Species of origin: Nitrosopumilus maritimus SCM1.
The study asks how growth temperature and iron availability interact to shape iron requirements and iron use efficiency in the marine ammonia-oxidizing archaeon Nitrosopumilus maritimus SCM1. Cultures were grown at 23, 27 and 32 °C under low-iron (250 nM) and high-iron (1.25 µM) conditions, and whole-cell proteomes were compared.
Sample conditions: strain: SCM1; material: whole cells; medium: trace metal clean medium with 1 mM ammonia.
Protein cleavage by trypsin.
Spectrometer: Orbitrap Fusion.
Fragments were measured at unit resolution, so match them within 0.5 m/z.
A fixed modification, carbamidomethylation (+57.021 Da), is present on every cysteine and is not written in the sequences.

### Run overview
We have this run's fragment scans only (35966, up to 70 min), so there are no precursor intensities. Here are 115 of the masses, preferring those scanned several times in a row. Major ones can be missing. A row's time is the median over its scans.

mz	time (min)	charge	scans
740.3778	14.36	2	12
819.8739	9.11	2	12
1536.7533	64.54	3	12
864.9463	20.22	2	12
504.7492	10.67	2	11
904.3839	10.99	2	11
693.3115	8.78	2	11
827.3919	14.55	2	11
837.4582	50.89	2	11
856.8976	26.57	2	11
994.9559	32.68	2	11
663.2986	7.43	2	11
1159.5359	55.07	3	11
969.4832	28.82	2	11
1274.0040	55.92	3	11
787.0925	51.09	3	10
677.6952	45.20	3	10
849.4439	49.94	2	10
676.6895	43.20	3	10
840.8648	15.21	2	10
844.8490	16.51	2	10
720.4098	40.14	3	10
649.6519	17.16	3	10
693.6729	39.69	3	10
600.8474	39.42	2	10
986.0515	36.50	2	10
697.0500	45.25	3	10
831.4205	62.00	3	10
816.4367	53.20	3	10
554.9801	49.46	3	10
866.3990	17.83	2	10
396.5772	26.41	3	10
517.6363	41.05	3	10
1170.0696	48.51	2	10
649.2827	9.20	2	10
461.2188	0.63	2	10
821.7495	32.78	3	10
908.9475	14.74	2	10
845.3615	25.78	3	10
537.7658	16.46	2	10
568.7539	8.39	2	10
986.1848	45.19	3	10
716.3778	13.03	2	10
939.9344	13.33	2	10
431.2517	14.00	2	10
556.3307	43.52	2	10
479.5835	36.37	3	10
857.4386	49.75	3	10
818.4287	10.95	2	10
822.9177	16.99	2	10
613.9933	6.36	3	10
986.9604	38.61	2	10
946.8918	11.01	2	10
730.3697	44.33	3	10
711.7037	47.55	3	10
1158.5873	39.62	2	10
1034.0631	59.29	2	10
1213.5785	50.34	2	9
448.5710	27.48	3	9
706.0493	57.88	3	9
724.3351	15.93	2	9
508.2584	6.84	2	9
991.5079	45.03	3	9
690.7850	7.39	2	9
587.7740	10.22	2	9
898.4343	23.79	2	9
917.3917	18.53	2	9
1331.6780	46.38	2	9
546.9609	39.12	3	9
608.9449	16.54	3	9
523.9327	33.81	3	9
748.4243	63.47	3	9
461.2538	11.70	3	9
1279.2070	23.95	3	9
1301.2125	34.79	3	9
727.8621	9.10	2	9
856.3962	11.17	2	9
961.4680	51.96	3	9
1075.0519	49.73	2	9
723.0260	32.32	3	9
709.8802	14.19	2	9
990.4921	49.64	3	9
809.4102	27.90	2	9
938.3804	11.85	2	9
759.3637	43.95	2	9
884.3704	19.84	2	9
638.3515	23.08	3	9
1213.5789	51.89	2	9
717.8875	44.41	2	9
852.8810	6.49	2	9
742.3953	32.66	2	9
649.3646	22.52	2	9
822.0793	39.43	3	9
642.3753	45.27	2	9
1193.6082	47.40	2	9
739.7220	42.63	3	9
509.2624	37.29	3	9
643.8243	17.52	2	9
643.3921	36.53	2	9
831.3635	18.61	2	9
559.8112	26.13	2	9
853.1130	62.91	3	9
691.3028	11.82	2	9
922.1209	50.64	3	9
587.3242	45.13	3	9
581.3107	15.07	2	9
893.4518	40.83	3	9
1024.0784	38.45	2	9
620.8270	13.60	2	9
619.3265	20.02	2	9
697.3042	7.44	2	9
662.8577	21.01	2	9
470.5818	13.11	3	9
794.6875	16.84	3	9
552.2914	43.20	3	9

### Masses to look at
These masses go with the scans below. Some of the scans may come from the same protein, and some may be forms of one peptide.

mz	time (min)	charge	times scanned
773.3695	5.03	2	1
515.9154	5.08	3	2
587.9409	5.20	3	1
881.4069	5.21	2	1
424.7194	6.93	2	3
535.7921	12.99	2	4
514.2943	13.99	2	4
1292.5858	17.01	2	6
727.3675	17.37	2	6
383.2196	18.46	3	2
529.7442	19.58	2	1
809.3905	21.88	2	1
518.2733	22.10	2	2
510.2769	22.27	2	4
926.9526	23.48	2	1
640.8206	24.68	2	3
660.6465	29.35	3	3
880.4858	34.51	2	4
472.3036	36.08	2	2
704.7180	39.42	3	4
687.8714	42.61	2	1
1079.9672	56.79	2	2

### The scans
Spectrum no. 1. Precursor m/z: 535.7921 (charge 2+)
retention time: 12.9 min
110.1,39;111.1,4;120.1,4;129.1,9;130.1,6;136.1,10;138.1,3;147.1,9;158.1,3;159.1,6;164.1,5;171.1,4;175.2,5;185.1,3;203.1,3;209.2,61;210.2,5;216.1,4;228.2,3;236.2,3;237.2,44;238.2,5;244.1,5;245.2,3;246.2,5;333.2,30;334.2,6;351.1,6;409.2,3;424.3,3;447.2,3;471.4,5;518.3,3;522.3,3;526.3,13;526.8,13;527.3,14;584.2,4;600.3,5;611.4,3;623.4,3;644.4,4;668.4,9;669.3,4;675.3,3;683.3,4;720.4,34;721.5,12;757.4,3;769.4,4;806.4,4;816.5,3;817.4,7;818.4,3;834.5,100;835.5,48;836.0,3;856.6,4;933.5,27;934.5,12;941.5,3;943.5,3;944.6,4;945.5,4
Peak labels: 120.1: imm F, 158.1: y1-NH3, 175.2: y1, 209.2: a2, 237.2: b2, 244.1: y2-H2O, 333.2: b3-H2O, 351.1: b3, 409.2: y3, 522.3: y4, 526.8: parent-H2O 2+, 623.4: y5, 644.4: b6-H2O, 720.4: y6, 721.5: y6 M+1, 816.5: y7-H2O, 817.4: y7-NH3, 818.4: y7-NH3 M+1, 834.5: y7, 835.5: y7 M+1, 933.5: y8, 934.5: y8 M+1
Proposed peptide: HVNPTIFSR (confidence 0.99)
From: 30S ribosomal protein S24e (Nmar_0535, A9A218)

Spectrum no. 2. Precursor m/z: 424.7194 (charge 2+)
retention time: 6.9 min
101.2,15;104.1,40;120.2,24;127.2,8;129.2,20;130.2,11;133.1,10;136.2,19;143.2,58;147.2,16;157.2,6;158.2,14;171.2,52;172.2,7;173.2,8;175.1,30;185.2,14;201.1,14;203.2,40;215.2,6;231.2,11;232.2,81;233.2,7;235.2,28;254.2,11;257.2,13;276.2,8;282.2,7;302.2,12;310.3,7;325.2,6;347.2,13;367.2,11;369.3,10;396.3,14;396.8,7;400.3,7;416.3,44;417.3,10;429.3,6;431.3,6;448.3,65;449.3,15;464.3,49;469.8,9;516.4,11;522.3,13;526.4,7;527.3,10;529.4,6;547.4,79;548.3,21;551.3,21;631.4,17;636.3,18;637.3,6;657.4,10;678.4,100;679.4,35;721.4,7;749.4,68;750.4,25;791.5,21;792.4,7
Peak labels: 104.1: imm M, 143.2: a2, 157.2: y1-H2O, 158.2: y1-NH3, 171.2: b2, 175.1: y1, 215.2: y2-NH3, 232.2: y2, 302.2: b3, 347.2: y3, 431.3: y4-NH3, 448.3: y4, 449.3: y4 M+1, 529.4: y5-H2O, 547.4: y5, 548.3: y5 M+1, 678.4: y6, 679.4: y6 M+1, 749.4: y7, 750.4: y7 M+1
Proposed peptide: VAMVTDGR (confidence 0.99)
From: Dihydroxy-acid dehydratase (ilvD, A9A271)

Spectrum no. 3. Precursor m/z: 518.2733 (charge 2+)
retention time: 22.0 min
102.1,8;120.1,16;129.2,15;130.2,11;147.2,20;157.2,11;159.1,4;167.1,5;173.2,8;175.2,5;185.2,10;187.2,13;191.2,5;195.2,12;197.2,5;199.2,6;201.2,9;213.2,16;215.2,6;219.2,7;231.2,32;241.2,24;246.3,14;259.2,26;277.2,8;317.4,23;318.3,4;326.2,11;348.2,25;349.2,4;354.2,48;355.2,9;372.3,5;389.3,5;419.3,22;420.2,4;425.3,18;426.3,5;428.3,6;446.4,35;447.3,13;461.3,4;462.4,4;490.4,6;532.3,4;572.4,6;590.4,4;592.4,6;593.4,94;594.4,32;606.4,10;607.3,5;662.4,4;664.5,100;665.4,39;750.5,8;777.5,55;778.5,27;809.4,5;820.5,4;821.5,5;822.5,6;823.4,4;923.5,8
Peak labels: 102.1: a1, 120.1: imm F, 129.2: y1-H2O, 147.2: y1, 231.2: a2, 241.2: b2-H2O, 246.3: y2, 259.2: b2, 317.4: y3, 354.2: b3-H2O, 355.2: b3-H2O M+1, 372.3: b3, 389.3: y7 2+, 425.3: b4-H2O, 426.3: b4-H2O M+1, 428.3: y4-H2O, 446.4: y4, 447.3: y4 M+1, 572.4: b5-H2O, 590.4: b5, 593.4: y5, 594.4: y5 M+1, 664.5: y6, 665.4: y6 M+1, 777.5: y7, 778.5: y7 M+1
Proposed peptide: EELAFEAVK (confidence 0.99)
From: Dihydroxy-acid dehydratase (ilvD, A9A271)

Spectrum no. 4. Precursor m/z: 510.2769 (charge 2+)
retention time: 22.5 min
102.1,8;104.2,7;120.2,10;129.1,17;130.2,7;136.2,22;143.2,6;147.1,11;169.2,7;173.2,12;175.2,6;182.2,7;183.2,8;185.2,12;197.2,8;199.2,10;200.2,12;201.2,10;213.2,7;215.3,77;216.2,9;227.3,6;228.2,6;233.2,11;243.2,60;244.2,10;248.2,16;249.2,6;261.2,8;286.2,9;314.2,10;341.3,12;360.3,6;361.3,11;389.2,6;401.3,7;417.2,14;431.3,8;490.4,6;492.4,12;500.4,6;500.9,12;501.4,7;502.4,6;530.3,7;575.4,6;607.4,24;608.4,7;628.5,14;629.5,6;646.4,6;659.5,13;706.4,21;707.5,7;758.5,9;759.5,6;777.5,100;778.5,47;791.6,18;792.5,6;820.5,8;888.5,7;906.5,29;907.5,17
Peak labels: 104.2: imm M, 129.1: y1-H2O, 147.1: y1, 215.3: a2, 243.2: b2, 248.2: y2, 286.2: a3, 314.2: b3, 361.3: y3, 389.2: y7 2+, 492.4: y4, 500.4: a5, 501.4: parent-H2O 2+, 607.4: y5, 608.4: y5 M+1, 659.5: b6, 706.4: y6, 707.5: y6 M+1, 777.5: y7, 778.5: y7 M+1, 888.5: y8-H2O, 906.5: y8, 907.5: y8 M+1
Proposed peptide: LEAVDMITK (confidence 0.99)
From: 30S ribosomal protein S24e (Nmar_0535, A9A218)

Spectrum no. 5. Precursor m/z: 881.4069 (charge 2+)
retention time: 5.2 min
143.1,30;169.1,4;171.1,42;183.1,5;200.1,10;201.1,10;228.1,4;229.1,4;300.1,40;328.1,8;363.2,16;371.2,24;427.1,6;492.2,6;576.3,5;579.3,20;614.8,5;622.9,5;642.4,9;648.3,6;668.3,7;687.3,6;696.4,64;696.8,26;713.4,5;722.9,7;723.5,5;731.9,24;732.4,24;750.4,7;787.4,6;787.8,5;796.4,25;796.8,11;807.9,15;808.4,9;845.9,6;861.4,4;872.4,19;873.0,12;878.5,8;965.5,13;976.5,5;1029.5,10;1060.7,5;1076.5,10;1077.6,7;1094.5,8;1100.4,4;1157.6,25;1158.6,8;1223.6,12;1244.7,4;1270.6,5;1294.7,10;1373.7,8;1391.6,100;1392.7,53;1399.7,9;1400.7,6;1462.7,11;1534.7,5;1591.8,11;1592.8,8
Peak labels: 143.1: a2, 171.1: b2, 300.1: b3, 363.2: y3, 371.2: b4, 492.2: y4, 668.3: b7, 696.4: y12 2+, 722.9: y13-H2O 2+, 731.9: y13 2+, 750.4: y6, 787.4: y14-H2O 2+, 796.4: y14 2+, 807.9: b15 2+, 845.9: y15 2+, 861.4: y7-NH3, 872.4: parent-H2O 2+, 878.5: y7, 965.5: y8, 1076.5: y9-H2O, 1077.6: y9-H2O M+1, 1094.5: y9, 1223.6: y10, 1270.6: b12, 1294.7: y11, 1373.7: y12-H2O, 1391.6: y12, 1392.7: y12 M+1, 1399.7: b13, 1400.7: b13 M+1, 1462.7: y13, 1591.8: y14, 1592.8: y14 M+1
Proposed peptide: AVEAPAEESKEEEKSE (confidence 0.99)
From: 30S ribosomal protein S24e (Nmar_0535, A9A218)

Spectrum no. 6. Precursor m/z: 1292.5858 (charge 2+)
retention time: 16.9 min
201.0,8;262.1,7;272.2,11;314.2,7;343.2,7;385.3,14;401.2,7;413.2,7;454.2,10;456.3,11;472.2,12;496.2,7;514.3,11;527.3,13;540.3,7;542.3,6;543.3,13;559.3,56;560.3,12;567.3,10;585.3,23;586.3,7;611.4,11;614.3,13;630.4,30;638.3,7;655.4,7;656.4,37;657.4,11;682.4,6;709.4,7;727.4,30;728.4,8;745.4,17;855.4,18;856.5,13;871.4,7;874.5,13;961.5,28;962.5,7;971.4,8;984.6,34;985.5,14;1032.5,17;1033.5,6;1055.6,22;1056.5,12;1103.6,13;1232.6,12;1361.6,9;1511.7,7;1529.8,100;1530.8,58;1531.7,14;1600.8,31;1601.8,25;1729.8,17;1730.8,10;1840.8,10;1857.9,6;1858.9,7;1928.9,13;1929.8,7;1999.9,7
Peak labels: 262.1: y2, 314.2: b3, 385.3: b4, 496.2: b5-H2O, 514.3: b5, 542.3: y5-NH3, 559.3: y5, 560.3: y5 M+1, 567.3: b6-H2O, 585.3: b6, 586.3: b6 M+1, 630.4: y6, 638.3: b7-H2O, 656.4: b7, 657.4: b7 M+1, 709.4: b8-H2O, 727.4: b8, 745.4: y7, 855.4: b9, 874.5: y8, 961.5: y9, 962.5: y9 M+1, 984.6: b10, 985.5: b10 M+1, 1032.5: y10, 1033.5: y10 M+1, 1055.6: b11, 1056.5: b11 M+1, 1103.6: y11, 1232.6: y12, 1361.6: y13, 1511.7: y15-H2O, 1529.8: y15, 1530.8: y15 M+1, 1600.8: y16, 1601.8: y16 M+1, 1729.8: y17, 1730.8: y17 M+1, 1840.8: y18-NH3, 1857.9: y18, 1858.9: y18 M+1, 1928.9: y19, 1929.8: y19 M+1, 1999.9: y20
Proposed peptide: LAEAEAAAQEAPAEEAASEDAPAEDK (confidence 0.99)
From: 30S ribosomal protein S24e (Nmar_0535, A9A218)

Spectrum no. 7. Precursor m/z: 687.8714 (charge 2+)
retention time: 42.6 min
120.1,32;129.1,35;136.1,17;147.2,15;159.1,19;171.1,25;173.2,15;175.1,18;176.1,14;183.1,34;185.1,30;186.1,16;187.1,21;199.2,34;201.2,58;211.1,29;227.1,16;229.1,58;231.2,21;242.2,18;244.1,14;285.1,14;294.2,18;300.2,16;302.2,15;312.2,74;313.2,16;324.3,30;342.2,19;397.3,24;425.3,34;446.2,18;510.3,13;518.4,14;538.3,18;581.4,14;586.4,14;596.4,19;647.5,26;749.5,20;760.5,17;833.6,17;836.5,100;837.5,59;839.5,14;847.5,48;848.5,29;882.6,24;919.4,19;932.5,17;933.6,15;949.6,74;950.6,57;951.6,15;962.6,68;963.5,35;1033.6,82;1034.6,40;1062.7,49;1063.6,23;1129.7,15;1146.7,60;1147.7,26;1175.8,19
Peak labels: 175.1: y1, 201.2: a2, 211.1: b2-H2O, 229.1: b2, 324.3: b3-H2O, 342.2: b3, 510.3: b5-H2O, 518.4: y4, 647.5: y5, 760.5: y6, 839.5: b8-H2O, 847.5: y7, 848.5: y7 M+1, 962.6: y8, 963.5: y8 M+1, 1033.6: y9, 1034.6: y9 M+1, 1129.7: y10-NH3, 1146.7: y10, 1147.7: y10 M+1
Proposed peptide: EVIADSIELMVR (confidence 0.99)
From: Dihydroxy-acid dehydratase (ilvD, A9A271)

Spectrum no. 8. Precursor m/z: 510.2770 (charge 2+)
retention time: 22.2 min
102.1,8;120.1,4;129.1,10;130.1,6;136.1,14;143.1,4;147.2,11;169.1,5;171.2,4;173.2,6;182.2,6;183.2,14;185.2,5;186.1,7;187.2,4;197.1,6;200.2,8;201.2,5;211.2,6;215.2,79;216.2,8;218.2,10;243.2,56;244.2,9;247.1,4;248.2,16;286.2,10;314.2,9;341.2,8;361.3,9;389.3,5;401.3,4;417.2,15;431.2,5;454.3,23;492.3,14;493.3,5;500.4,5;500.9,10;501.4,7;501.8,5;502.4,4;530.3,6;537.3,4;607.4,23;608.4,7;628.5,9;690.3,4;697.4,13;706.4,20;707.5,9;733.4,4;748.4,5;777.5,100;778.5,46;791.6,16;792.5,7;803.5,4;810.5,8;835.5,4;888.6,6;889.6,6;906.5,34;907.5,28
The same precursor as scan 4 and at about the same time. Recurring here: scan 4's y2, y3, y4, y5, y6, y7, y7 2+ and y8.
Peak labels: 129.1: y1-H2O, 147.2: y1, 215.2: a2, 243.2: b2, 248.2: y2, 286.2: a3, 314.2: b3, 361.3: y3, 389.3: y7 2+, 492.3: y4, 493.3: y4 M+1, 500.4: a5, 501.4: parent-H2O 2+, 607.4: y5, 608.4: y5 M+1, 706.4: y6, 707.5: y6 M+1, 777.5: y7, 778.5: y7 M+1, 888.6: y8-H2O, 906.5: y8
Proposed peptide: LEAVDMITK (confidence 0.99)
From: 30S ribosomal protein S24e (Nmar_0535, A9A218)

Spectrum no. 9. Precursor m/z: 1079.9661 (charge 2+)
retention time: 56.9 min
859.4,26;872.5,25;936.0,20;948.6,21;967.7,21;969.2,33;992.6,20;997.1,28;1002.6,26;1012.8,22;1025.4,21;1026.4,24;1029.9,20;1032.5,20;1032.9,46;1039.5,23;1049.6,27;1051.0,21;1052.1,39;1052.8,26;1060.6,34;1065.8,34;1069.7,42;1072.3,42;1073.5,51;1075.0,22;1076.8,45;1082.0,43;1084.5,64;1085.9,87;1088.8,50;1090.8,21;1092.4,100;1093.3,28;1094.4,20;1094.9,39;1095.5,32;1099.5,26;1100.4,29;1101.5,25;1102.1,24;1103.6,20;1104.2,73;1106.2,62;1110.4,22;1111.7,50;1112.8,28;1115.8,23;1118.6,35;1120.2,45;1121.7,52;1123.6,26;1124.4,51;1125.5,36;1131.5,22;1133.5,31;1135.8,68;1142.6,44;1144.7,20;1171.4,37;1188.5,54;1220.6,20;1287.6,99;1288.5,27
Peak labels: 859.4: y6, 872.5: b8, 1073.5: y8, 1188.5: y9, 1287.6: y10, 1288.5: y10 M+1
Proposed peptide: GDIEDENVVDDVMNYFER (confidence 0.90)
From: Ribosomal RNA large subunit methyltransferase E (rlmE, A9A3M9)

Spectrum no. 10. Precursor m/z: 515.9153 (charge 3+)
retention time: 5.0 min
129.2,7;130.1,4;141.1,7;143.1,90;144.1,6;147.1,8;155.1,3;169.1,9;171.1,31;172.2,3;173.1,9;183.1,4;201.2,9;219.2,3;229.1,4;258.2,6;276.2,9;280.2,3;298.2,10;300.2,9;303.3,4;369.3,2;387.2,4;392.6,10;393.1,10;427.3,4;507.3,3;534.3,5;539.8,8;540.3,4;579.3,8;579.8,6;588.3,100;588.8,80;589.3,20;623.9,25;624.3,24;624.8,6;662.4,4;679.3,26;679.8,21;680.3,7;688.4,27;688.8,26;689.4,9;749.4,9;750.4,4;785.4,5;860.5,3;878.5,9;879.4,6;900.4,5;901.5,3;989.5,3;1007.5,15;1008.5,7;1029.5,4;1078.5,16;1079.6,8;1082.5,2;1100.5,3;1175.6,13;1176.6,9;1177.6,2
Against scan 5, the neutral mass is about 216.08 Da lighter. The peaks in common include scan 5's b2 and b3. Moved by the same mass: that scan's y3 to 147.1 (y1 here), y4 to 276.2 (y2 here), y6 to 534.3 (y4 here), y7 to 662.4 (y5 here), y8 to 749.4 (y6 here).
Peak labels: 129.2: y1-H2O, 143.1: a2, 147.1: y1, 171.1: b2, 258.2: y2-H2O, 276.2: y2, 300.2: b3, 387.2: y3-H2O, 392.6: y10 3+, 534.3: y4, 539.8: y9 2+, 579.3: y10-H2O 2+, 588.3: y10 2+, 623.9: y11 2+, 662.4: y5, 679.3: y12-H2O 2+, 688.4: y12 2+, 749.4: y6, 750.4: y6 M+1, 860.5: y7-H2O, 878.5: y7, 879.4: y7 M+1, 989.5: y8-H2O, 1007.5: y8, 1008.5: y8 M+1, 1078.5: y9, 1079.6: y9 M+1, 1175.6: y10, 1176.6: y10 M+1
Proposed peptide: AVEAPAEESKEEEK (confidence 0.99)
From: 30S ribosomal protein S24e (Nmar_0535, A9A218)

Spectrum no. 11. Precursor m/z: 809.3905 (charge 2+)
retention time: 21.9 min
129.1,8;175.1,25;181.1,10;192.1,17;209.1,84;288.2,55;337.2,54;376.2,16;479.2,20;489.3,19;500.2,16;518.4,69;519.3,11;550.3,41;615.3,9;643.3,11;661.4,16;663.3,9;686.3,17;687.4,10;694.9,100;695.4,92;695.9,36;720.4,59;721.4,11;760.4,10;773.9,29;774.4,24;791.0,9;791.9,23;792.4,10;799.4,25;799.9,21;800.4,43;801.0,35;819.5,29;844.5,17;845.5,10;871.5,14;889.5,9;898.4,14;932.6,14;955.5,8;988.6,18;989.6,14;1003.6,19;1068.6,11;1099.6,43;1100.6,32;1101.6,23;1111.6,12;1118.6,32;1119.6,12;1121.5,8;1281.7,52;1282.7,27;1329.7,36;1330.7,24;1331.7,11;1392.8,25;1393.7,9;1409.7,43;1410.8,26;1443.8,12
Peak labels: 129.1: y1-H2O, 181.1: a2, 192.1: b2-NH3, 209.1: b2, 337.2: b3, 479.2: y4, 500.2: b4, 550.3: y5, 615.3: b5, 663.3: y6, 686.3: b6, 687.4: b6 M+1, 720.4: y7, 721.4: y7 M+1, 773.9: y14 2+, 799.4: b7, 800.4: parent-H2O 2+, 819.5: y8, 898.4: b8, 932.6: y9, 955.5: b9, 1003.6: y10, 1068.6: b10, 1111.6: a11, 1118.6: y11, 1119.6: y11 M+1, 1121.5: b11-H2O, 1281.7: y12, 1282.7: y12 M+1, 1409.7: y13, 1410.8: y13 M+1
Proposed peptide: AHQYDALVGIAGCDK (confidence 0.99)
From: Dihydroxy-acid dehydratase (ilvD, A9A271)

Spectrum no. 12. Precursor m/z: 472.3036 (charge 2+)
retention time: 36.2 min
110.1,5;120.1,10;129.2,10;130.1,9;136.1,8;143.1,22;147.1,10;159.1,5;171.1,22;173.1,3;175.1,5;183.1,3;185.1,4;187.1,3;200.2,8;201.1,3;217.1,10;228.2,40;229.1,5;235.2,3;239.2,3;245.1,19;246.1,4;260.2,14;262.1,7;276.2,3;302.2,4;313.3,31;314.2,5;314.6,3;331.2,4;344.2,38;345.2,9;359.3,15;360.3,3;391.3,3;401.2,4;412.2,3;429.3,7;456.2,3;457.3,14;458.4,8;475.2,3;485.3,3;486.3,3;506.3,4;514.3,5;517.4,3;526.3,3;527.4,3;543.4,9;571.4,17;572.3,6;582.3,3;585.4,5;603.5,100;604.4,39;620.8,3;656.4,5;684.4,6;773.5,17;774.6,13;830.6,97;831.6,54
Peak labels: 120.1: imm F, 129.2: y1-H2O, 143.1: a2, 147.1: y1, 171.1: b2, 200.2: a3, 228.2: b3, 260.2: y2, 302.2: y5 2+, 359.3: y3, 360.3: y3 M+1, 506.3: y4, 585.4: b6, 603.5: y5, 604.4: y5 M+1, 684.4: b7, 773.5: y7, 830.6: y8, 831.6: y8 M+1
Proposed peptide: IGGIPFVLK (confidence 0.99)
From: Dihydroxy-acid dehydratase (ilvD, A9A271)

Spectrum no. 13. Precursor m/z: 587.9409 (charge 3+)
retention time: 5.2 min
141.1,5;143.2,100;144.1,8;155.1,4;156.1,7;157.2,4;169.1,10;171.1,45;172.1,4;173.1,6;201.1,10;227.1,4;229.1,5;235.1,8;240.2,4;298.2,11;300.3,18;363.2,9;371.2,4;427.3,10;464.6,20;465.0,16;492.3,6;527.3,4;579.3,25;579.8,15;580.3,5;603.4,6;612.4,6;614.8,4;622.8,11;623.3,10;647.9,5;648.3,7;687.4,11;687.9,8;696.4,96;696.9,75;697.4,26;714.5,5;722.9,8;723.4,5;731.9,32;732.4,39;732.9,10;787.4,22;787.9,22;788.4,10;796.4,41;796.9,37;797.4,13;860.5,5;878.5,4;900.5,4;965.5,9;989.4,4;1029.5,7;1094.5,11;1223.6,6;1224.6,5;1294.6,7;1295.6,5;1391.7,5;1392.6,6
The same neutral mass as scan 5, at another charge and at about the same time. The peaks in common include scan 5's y8, y9, y10, y11, y12, y12 2+, y13 2+ and y14 2+.
Peak labels: 143.2: a2, 171.1: b2, 235.1: y2, 300.3: b3, 363.2: y3, 371.2: b4, 464.6: y12 3+, 492.3: y4, 612.4: y10 2+, 647.9: y11 2+, 687.4: y12-H2O 2+, 696.4: y12 2+, 722.9: y13-H2O 2+, 731.9: y13 2+, 787.4: y14-H2O 2+, 796.4: y14 2+, 860.5: y7-H2O, 878.5: y7, 965.5: y8, 1094.5: y9, 1223.6: y10, 1224.6: y10 M+1, 1294.6: y11, 1295.6: y11 M+1, 1391.7: y12
Proposed peptide: AVEAPAEESKEEEKSE (confidence 0.99)
From: 30S ribosomal protein S24e (Nmar_0535, A9A218)

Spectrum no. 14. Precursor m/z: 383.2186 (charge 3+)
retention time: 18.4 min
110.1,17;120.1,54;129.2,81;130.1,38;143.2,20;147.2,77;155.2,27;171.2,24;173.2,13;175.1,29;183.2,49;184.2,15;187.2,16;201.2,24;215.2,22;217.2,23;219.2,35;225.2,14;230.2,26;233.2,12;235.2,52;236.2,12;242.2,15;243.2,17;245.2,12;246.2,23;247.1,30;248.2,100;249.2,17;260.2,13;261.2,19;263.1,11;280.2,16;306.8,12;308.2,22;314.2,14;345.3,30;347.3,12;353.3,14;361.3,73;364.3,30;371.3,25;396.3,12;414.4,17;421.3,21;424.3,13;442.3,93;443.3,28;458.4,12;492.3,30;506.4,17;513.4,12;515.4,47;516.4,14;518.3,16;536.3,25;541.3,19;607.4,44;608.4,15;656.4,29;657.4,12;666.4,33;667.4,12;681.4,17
Against scan 8, the neutral mass is about 128.09 Da heavier. The peaks in common include scan 8's y1, y2, y3, y4 and y5. Shifted by that mass: that scan's b2 to 371.3 (b3 here), b3 to 442.3 (b4 here).
Peak labels: 129.2: y1-H2O, 147.2: y1, 225.2: b2-NH3, 230.2: y2-H2O, 242.2: b2, 248.2: y2, 353.3: b3-H2O, 361.3: y3, 371.3: b3, 414.4: a4, 424.3: b4-H2O, 442.3: b4, 443.3: b4 M+1, 492.3: y4, 541.3: b5, 607.4: y5, 608.4: y5 M+1, 656.4: b6, 657.4: b6 M+1
Proposed peptide: KLEAVDMITK (confidence 0.99)
From: 30S ribosomal protein S24e (Nmar_0535, A9A218)

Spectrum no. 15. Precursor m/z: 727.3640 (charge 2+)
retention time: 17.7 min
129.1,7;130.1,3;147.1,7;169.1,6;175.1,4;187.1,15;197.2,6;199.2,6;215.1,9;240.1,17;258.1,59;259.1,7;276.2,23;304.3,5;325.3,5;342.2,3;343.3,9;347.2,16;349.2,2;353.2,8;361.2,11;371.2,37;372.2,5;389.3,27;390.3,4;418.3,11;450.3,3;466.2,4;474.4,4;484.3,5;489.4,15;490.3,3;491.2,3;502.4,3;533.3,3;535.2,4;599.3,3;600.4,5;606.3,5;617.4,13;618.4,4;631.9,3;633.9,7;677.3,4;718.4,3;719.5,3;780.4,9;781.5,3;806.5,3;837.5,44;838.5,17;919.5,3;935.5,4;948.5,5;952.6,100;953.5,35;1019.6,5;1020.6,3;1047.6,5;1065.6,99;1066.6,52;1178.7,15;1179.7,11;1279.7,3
Compared with scan 2, the neutral mass is about 605.29 Da heavier. Recurring here: that scan's y1. Moved by the same mass: scan 2's y2 to 837.5 (y8 here), y3 to 952.6 (y9 here).
Peak labels: 175.1: y1, 276.2: y2, 390.3: y4, 474.4: a5, 484.3: b5-H2O, 489.4: b9 2+, 502.4: b5, 599.3: b6-H2O, 606.3: y6-H2O, 617.4: b6, 618.4: b6 M+1, 780.4: y7, 781.5: y7 M+1, 837.5: y8, 838.5: y8 M+1, 935.5: y9-NH3, 952.6: y9, 953.5: y9 M+1, 1047.6: b10-NH3, 1178.7: b12, 1179.7: b12 M+1, 1279.7: b13
Proposed peptide: VAMVTDGRFSGGTR (confidence 0.98)
From: Dihydroxy-acid dehydratase (ilvD, A9A271)

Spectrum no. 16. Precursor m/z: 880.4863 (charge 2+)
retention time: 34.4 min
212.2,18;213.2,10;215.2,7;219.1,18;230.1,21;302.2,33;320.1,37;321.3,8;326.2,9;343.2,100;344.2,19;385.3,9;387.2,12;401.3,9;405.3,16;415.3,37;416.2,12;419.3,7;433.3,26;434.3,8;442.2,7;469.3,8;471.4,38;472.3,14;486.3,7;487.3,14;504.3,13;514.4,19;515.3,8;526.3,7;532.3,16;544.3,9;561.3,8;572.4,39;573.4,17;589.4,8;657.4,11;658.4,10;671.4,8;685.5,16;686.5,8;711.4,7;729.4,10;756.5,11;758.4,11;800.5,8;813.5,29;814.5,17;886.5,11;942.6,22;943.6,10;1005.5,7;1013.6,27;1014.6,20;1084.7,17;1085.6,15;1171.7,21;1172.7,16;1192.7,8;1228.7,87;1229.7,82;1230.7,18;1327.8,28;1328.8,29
Peak labels: 219.1: b2, 302.2: b3-H2O, 320.1: b3, 326.2: y3-NH3, 343.2: y3, 405.3: a4, 415.3: b4-H2O, 416.2: b4-H2O M+1, 433.3: b4, 434.3: b4 M+1, 471.4: y4, 472.3: y4 M+1, 504.3: a5, 514.4: b5-H2O, 532.3: b5, 561.3: a6, 572.4: y5, 573.4: y5 M+1, 589.4: b6, 685.5: y6, 686.5: y6 M+1, 729.4: b8-H2O, 756.5: y7, 800.5: b9-H2O, 813.5: y8, 814.5: y8 M+1, 942.6: y9, 943.6: y9 M+1, 1013.6: y10, 1014.6: y10 M+1, 1084.7: y11, 1171.7: y12, 1172.7: y12 M+1, 1228.7: y13, 1229.7: y13 M+1, 1327.8: y14, 1328.8: y14 M+1
Proposed peptide: FATLVGSAAEGAITKPNL (confidence 0.99)
From: Dihydroxy-acid dehydratase (ilvD, A9A271)

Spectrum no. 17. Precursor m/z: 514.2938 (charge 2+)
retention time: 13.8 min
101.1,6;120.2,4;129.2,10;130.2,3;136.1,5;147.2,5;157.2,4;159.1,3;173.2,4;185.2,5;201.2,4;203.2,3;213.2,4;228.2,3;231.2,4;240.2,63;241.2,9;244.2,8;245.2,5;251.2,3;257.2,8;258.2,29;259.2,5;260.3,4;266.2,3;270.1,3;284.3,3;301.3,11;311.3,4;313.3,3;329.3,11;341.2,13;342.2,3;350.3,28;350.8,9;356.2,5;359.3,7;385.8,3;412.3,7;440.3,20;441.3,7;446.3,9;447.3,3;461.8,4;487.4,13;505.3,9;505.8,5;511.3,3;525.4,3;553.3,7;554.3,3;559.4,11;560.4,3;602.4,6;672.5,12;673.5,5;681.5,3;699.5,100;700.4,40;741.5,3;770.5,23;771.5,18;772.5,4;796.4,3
Peak labels: 129.2: y1-H2O, 147.2: y1, 240.2: b3-H2O, 244.2: y5 2+, 258.2: b3, 260.3: y2, 301.3: a4, 311.3: b4-H2O, 329.3: b4, 341.2: y3-H2O or y7-H2O 2+, 350.3: y7 2+, 359.3: y3, 385.8: y8 2+, 487.4: y5, 505.3: parent-H2O 2+, 602.4: y6, 681.5: y7-H2O, 699.5: y7, 700.4: y7 M+1, 770.5: y8
Proposed peptide: GSLAPDGAVIK (confidence 0.99)
From: Dihydroxy-acid dehydratase (ilvD, A9A271)

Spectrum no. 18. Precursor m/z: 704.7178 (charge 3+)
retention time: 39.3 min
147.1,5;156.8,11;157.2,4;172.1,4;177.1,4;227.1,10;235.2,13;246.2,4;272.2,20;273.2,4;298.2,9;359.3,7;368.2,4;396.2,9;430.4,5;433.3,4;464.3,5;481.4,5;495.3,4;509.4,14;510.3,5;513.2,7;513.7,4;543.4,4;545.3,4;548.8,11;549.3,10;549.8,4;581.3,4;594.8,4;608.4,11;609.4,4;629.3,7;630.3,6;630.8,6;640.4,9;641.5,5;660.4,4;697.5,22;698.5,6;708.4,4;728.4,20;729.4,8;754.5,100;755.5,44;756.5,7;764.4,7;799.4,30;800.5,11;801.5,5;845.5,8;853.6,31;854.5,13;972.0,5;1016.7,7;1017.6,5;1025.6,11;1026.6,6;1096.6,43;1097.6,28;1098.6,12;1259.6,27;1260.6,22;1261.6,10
Peak labels: 147.1: y1, 177.1: a2, 246.2: y2, 272.2: y5 2+, 359.3: y3, 430.4: y4, 464.3: a5, 513.2: b10 2+, 543.4: y5, 548.8: b11 2+, 629.3: b6, 640.4: y6, 641.5: y6 M+1, 697.5: y7, 698.5: y7 M+1, 708.4: b14 2+, 728.4: b7, 729.4: b7 M+1, 754.5: y8, 755.5: y8 M+1, 799.4: b8, 800.5: b8 M+1, 853.6: y9, 854.5: y9 M+1, 1016.7: y10, 1017.6: y10 M+1, 1025.6: b10, 1026.6: b10 M+1, 1096.6: b11, 1097.6: b11 M+1, 1259.6: b12, 1260.6: b12 M+1
Proposed peptide: GFMVGHVAPEAYVGGPIALVK (confidence 0.99)
From: Dihydroxy-acid dehydratase (ilvD, A9A271)

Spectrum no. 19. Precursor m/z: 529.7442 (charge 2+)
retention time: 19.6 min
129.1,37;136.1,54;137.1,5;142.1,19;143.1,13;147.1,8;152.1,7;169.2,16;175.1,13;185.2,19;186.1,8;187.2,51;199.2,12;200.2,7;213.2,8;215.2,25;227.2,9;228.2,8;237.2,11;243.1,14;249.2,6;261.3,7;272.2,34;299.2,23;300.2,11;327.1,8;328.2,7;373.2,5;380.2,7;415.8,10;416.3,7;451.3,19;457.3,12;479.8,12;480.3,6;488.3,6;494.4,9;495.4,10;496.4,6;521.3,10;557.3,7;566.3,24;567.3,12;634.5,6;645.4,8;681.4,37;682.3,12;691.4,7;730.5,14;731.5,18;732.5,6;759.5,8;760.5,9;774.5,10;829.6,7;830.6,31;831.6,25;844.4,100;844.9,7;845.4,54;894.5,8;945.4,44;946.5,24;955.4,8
Peak labels: 136.1: imm Y, 175.1: y1, 187.2: a2, 215.2: b2, 451.3: y3, 566.3: y4, 681.4: y5, 682.3: y5 M+1, 844.4: y6, 945.4: y7, 946.5: y7 M+1
Proposed peptide: LTYDDFER (confidence 0.99)
From: Dihydroxy-acid dehydratase (ilvD, A9A271)

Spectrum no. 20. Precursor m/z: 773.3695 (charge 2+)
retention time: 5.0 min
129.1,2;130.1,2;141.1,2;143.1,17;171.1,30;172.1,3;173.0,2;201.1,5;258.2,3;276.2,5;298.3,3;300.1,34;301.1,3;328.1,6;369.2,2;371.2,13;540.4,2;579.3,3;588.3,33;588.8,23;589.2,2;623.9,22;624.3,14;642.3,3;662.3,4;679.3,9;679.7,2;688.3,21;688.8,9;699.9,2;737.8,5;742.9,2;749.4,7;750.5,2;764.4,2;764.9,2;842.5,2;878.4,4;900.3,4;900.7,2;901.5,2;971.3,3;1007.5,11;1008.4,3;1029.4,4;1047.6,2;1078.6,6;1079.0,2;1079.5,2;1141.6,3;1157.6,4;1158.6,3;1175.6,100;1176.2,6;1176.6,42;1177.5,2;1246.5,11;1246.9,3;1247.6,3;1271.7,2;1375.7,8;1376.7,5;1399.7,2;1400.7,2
The same neutral mass as scan 10, at another charge and at about the same time. The peaks in common include scan 10's y6, y7, y8, y9, y10, y10 2+, y11 2+ and y12 2+.
Peak labels: 129.1: y1-H2O, 130.1: y1-NH3, 143.1: a2, 171.1: b2, 258.2: y2-H2O, 276.2: y2, 300.1: b3, 371.2: b4, 579.3: y10-H2O 2+, 588.3: y10 2+, 623.9: y11 2+, 662.3: y5, 679.3: y12-H2O 2+, 688.3: y12 2+, 737.8: y13 2+, 749.4: y6, 750.5: y6 M+1, 878.4: y7, 1007.5: y8, 1008.4: y8 M+1, 1078.6: y9, 1141.6: b11, 1157.6: y10-H2O, 1175.6: y10, 1246.5: y11, 1375.7: y12, 1376.7: y12 M+1, 1399.7: b13, 1400.7: b13 M+1
Proposed peptide: AVEAPAEESKEEEK (confidence 0.99)
From: 30S ribosomal protein S24e (Nmar_0535, A9A218)

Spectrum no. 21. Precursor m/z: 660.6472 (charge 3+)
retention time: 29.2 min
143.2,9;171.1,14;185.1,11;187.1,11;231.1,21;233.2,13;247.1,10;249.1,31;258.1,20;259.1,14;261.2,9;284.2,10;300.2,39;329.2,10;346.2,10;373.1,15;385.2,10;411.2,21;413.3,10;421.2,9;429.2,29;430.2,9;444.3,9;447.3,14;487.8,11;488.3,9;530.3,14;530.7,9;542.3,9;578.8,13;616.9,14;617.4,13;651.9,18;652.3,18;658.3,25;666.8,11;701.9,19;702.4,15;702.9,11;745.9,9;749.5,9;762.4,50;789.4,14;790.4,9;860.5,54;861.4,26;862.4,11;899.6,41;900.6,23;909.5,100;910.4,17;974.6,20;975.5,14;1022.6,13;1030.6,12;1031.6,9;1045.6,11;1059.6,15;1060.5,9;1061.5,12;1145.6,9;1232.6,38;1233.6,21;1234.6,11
Peak labels: 249.1: a2, 261.2: y2-NH3, 346.2: b3-H2O, 447.3: b4-H2O or y4-NH3, 616.9: y12 2+, 658.3: y6, 666.8: y13 2+, 701.9: y14 2+, 789.4: y7, 860.5: y8, 861.4: y8 M+1, 1030.6: y10, 1031.6: y10 M+1, 1145.6: y11, 1232.6: y12, 1233.6: y12 M+1
Proposed peptide: EFSTIAVSDGIAMGHEGMK (confidence 0.90)
From: Dihydroxy-acid dehydratase (ilvD, A9A271)

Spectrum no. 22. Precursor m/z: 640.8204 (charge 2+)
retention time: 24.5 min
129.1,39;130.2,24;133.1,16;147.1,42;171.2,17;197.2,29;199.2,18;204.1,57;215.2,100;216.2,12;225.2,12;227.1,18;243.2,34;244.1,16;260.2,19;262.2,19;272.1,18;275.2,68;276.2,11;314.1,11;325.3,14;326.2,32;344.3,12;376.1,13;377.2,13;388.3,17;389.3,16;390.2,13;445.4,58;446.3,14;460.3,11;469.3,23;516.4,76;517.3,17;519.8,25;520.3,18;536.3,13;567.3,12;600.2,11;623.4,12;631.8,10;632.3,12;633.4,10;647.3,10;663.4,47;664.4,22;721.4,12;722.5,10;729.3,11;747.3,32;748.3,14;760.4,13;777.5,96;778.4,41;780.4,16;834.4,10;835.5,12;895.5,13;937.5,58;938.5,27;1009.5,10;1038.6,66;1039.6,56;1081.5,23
Peak labels: 129.1: y1-H2O, 147.1: y1, 204.1: y2, 215.2: a2, 225.2: b2-H2O, 243.2: b2, 275.2: y3, 326.2: b3-H2O, 344.3: b3, 388.3: y4, 445.4: y5, 446.3: y5 M+1, 469.3: y9 2+, 516.4: y6, 517.3: y6 M+1, 519.8: y10 2+, 600.2: b5-H2O, 631.8: parent-H2O 2+, 663.4: y7, 664.4: y7 M+1, 747.3: b6-H2O, 760.4: y8-NH3, 777.5: y8, 778.4: y8 M+1, 937.5: y9, 938.5: y9 M+1, 1038.6: y10
Proposed peptide: ELTCNFAGLAGK (confidence 0.99)
From: 30S ribosomal protein S24e (Nmar_0535, A9A218)

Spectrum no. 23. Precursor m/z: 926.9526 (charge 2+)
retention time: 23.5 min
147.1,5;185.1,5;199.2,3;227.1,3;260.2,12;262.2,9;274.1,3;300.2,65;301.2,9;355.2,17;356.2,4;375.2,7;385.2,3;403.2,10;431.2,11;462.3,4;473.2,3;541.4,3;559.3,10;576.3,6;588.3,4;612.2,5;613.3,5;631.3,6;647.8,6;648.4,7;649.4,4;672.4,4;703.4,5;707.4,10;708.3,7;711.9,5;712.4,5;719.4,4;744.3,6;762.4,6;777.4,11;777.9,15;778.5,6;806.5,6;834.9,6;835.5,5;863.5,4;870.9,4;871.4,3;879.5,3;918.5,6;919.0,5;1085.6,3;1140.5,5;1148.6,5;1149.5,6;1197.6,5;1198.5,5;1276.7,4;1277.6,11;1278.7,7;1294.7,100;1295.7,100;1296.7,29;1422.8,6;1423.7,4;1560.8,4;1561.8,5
Peak labels: 147.1: y1, 185.1: b2, 262.2: y2, 300.2: b3, 375.2: y3, 403.2: a4, 431.2: b4, 462.3: y4, 541.4: b5-H2O, 559.3: b5, 576.3: y5, 647.8: y12 2+, 707.4: y6, 711.9: y13 2+, 777.4: y14 2+, 806.5: y7, 834.9: y15 2+, 1140.5: y10, 1197.6: y11, 1198.5: y11 M+1, 1276.7: y12-H2O, 1277.6: b12, 1278.7: b12 M+1, 1294.7: y12, 1295.7: y12 M+1, 1422.8: y13, 1423.7: y13 M+1
Proposed peptide: IADMKPGGNYVMNSLDK (confidence 0.99)
From: Dihydroxy-acid dehydratase (ilvD, A9A271)

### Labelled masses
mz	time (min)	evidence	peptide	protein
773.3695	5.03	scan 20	AVEAPAEESKEEEK	30S ribosomal protein S24e (A9A218)
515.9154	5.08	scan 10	AVEAPAEESKEEEK	30S ribosomal protein S24e (A9A218)
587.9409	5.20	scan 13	AVEAPAEESKEEEKSE	30S ribosomal protein S24e (A9A218)
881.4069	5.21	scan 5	AVEAPAEESKEEEKSE	30S ribosomal protein S24e (A9A218)
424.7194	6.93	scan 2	VAMVTDGR	ilvD
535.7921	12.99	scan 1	HVNPTIFSR	30S ribosomal protein S24e (A9A218)
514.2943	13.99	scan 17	GSLAPDGAVIK	ilvD
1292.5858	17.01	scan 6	LAEAEAAAQEAPAEEAASEDAPAEDK	30S ribosomal protein S24e (A9A218)
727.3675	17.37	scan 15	VAMVTDGRFSGGTR	ilvD
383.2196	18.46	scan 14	KLEAVDMITK	30S ribosomal protein S24e (A9A218)
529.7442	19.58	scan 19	LTYDDFER	ilvD
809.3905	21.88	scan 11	AHQYDALVGIAGCDK	ilvD
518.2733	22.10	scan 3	EELAFEAVK	ilvD
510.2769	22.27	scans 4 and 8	LEAVDMITK	30S ribosomal protein S24e (A9A218)
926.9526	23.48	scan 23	IADMKPGGNYVMNSLDK	ilvD
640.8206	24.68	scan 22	ELTCNFAGLAGK	30S ribosomal protein S24e (A9A218)
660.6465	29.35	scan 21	EFSTIAVSDGIAMGHEGMK	ilvD
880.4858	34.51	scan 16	FATLVGSAAEGAITKPNL	ilvD
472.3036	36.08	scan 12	IGGIPFVLK	ilvD
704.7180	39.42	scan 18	GFMVGHVAPEAYVGGPIALVK	ilvD
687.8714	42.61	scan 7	EVIADSIELMVR	ilvD
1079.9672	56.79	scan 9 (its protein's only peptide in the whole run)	GDIEDENVVDDVMNYFER	rlmE (rests on one peptide)

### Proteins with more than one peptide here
- Scans 1, 4, 5, 6, 8, 10, 13, 14, 20 and 22: 7 peptides of 30S ribosomal protein S24e (Nmar_0535, A9A218). These scans cover residues 28-39, 42-51, 90-98 and 106-147 of its 147 residues.
- Scans 2, 3, 7, 11, 12, 15, 16, 17, 18, 19, 21 and 23: 12 peptides of Dihydroxy-acid dehydratase (ilvD, A9A271). These scans cover residues 73-91, 98-124, 288-295, 303-328, 383-393, 412-420, 462-496 and 541-558 of its 558 residues.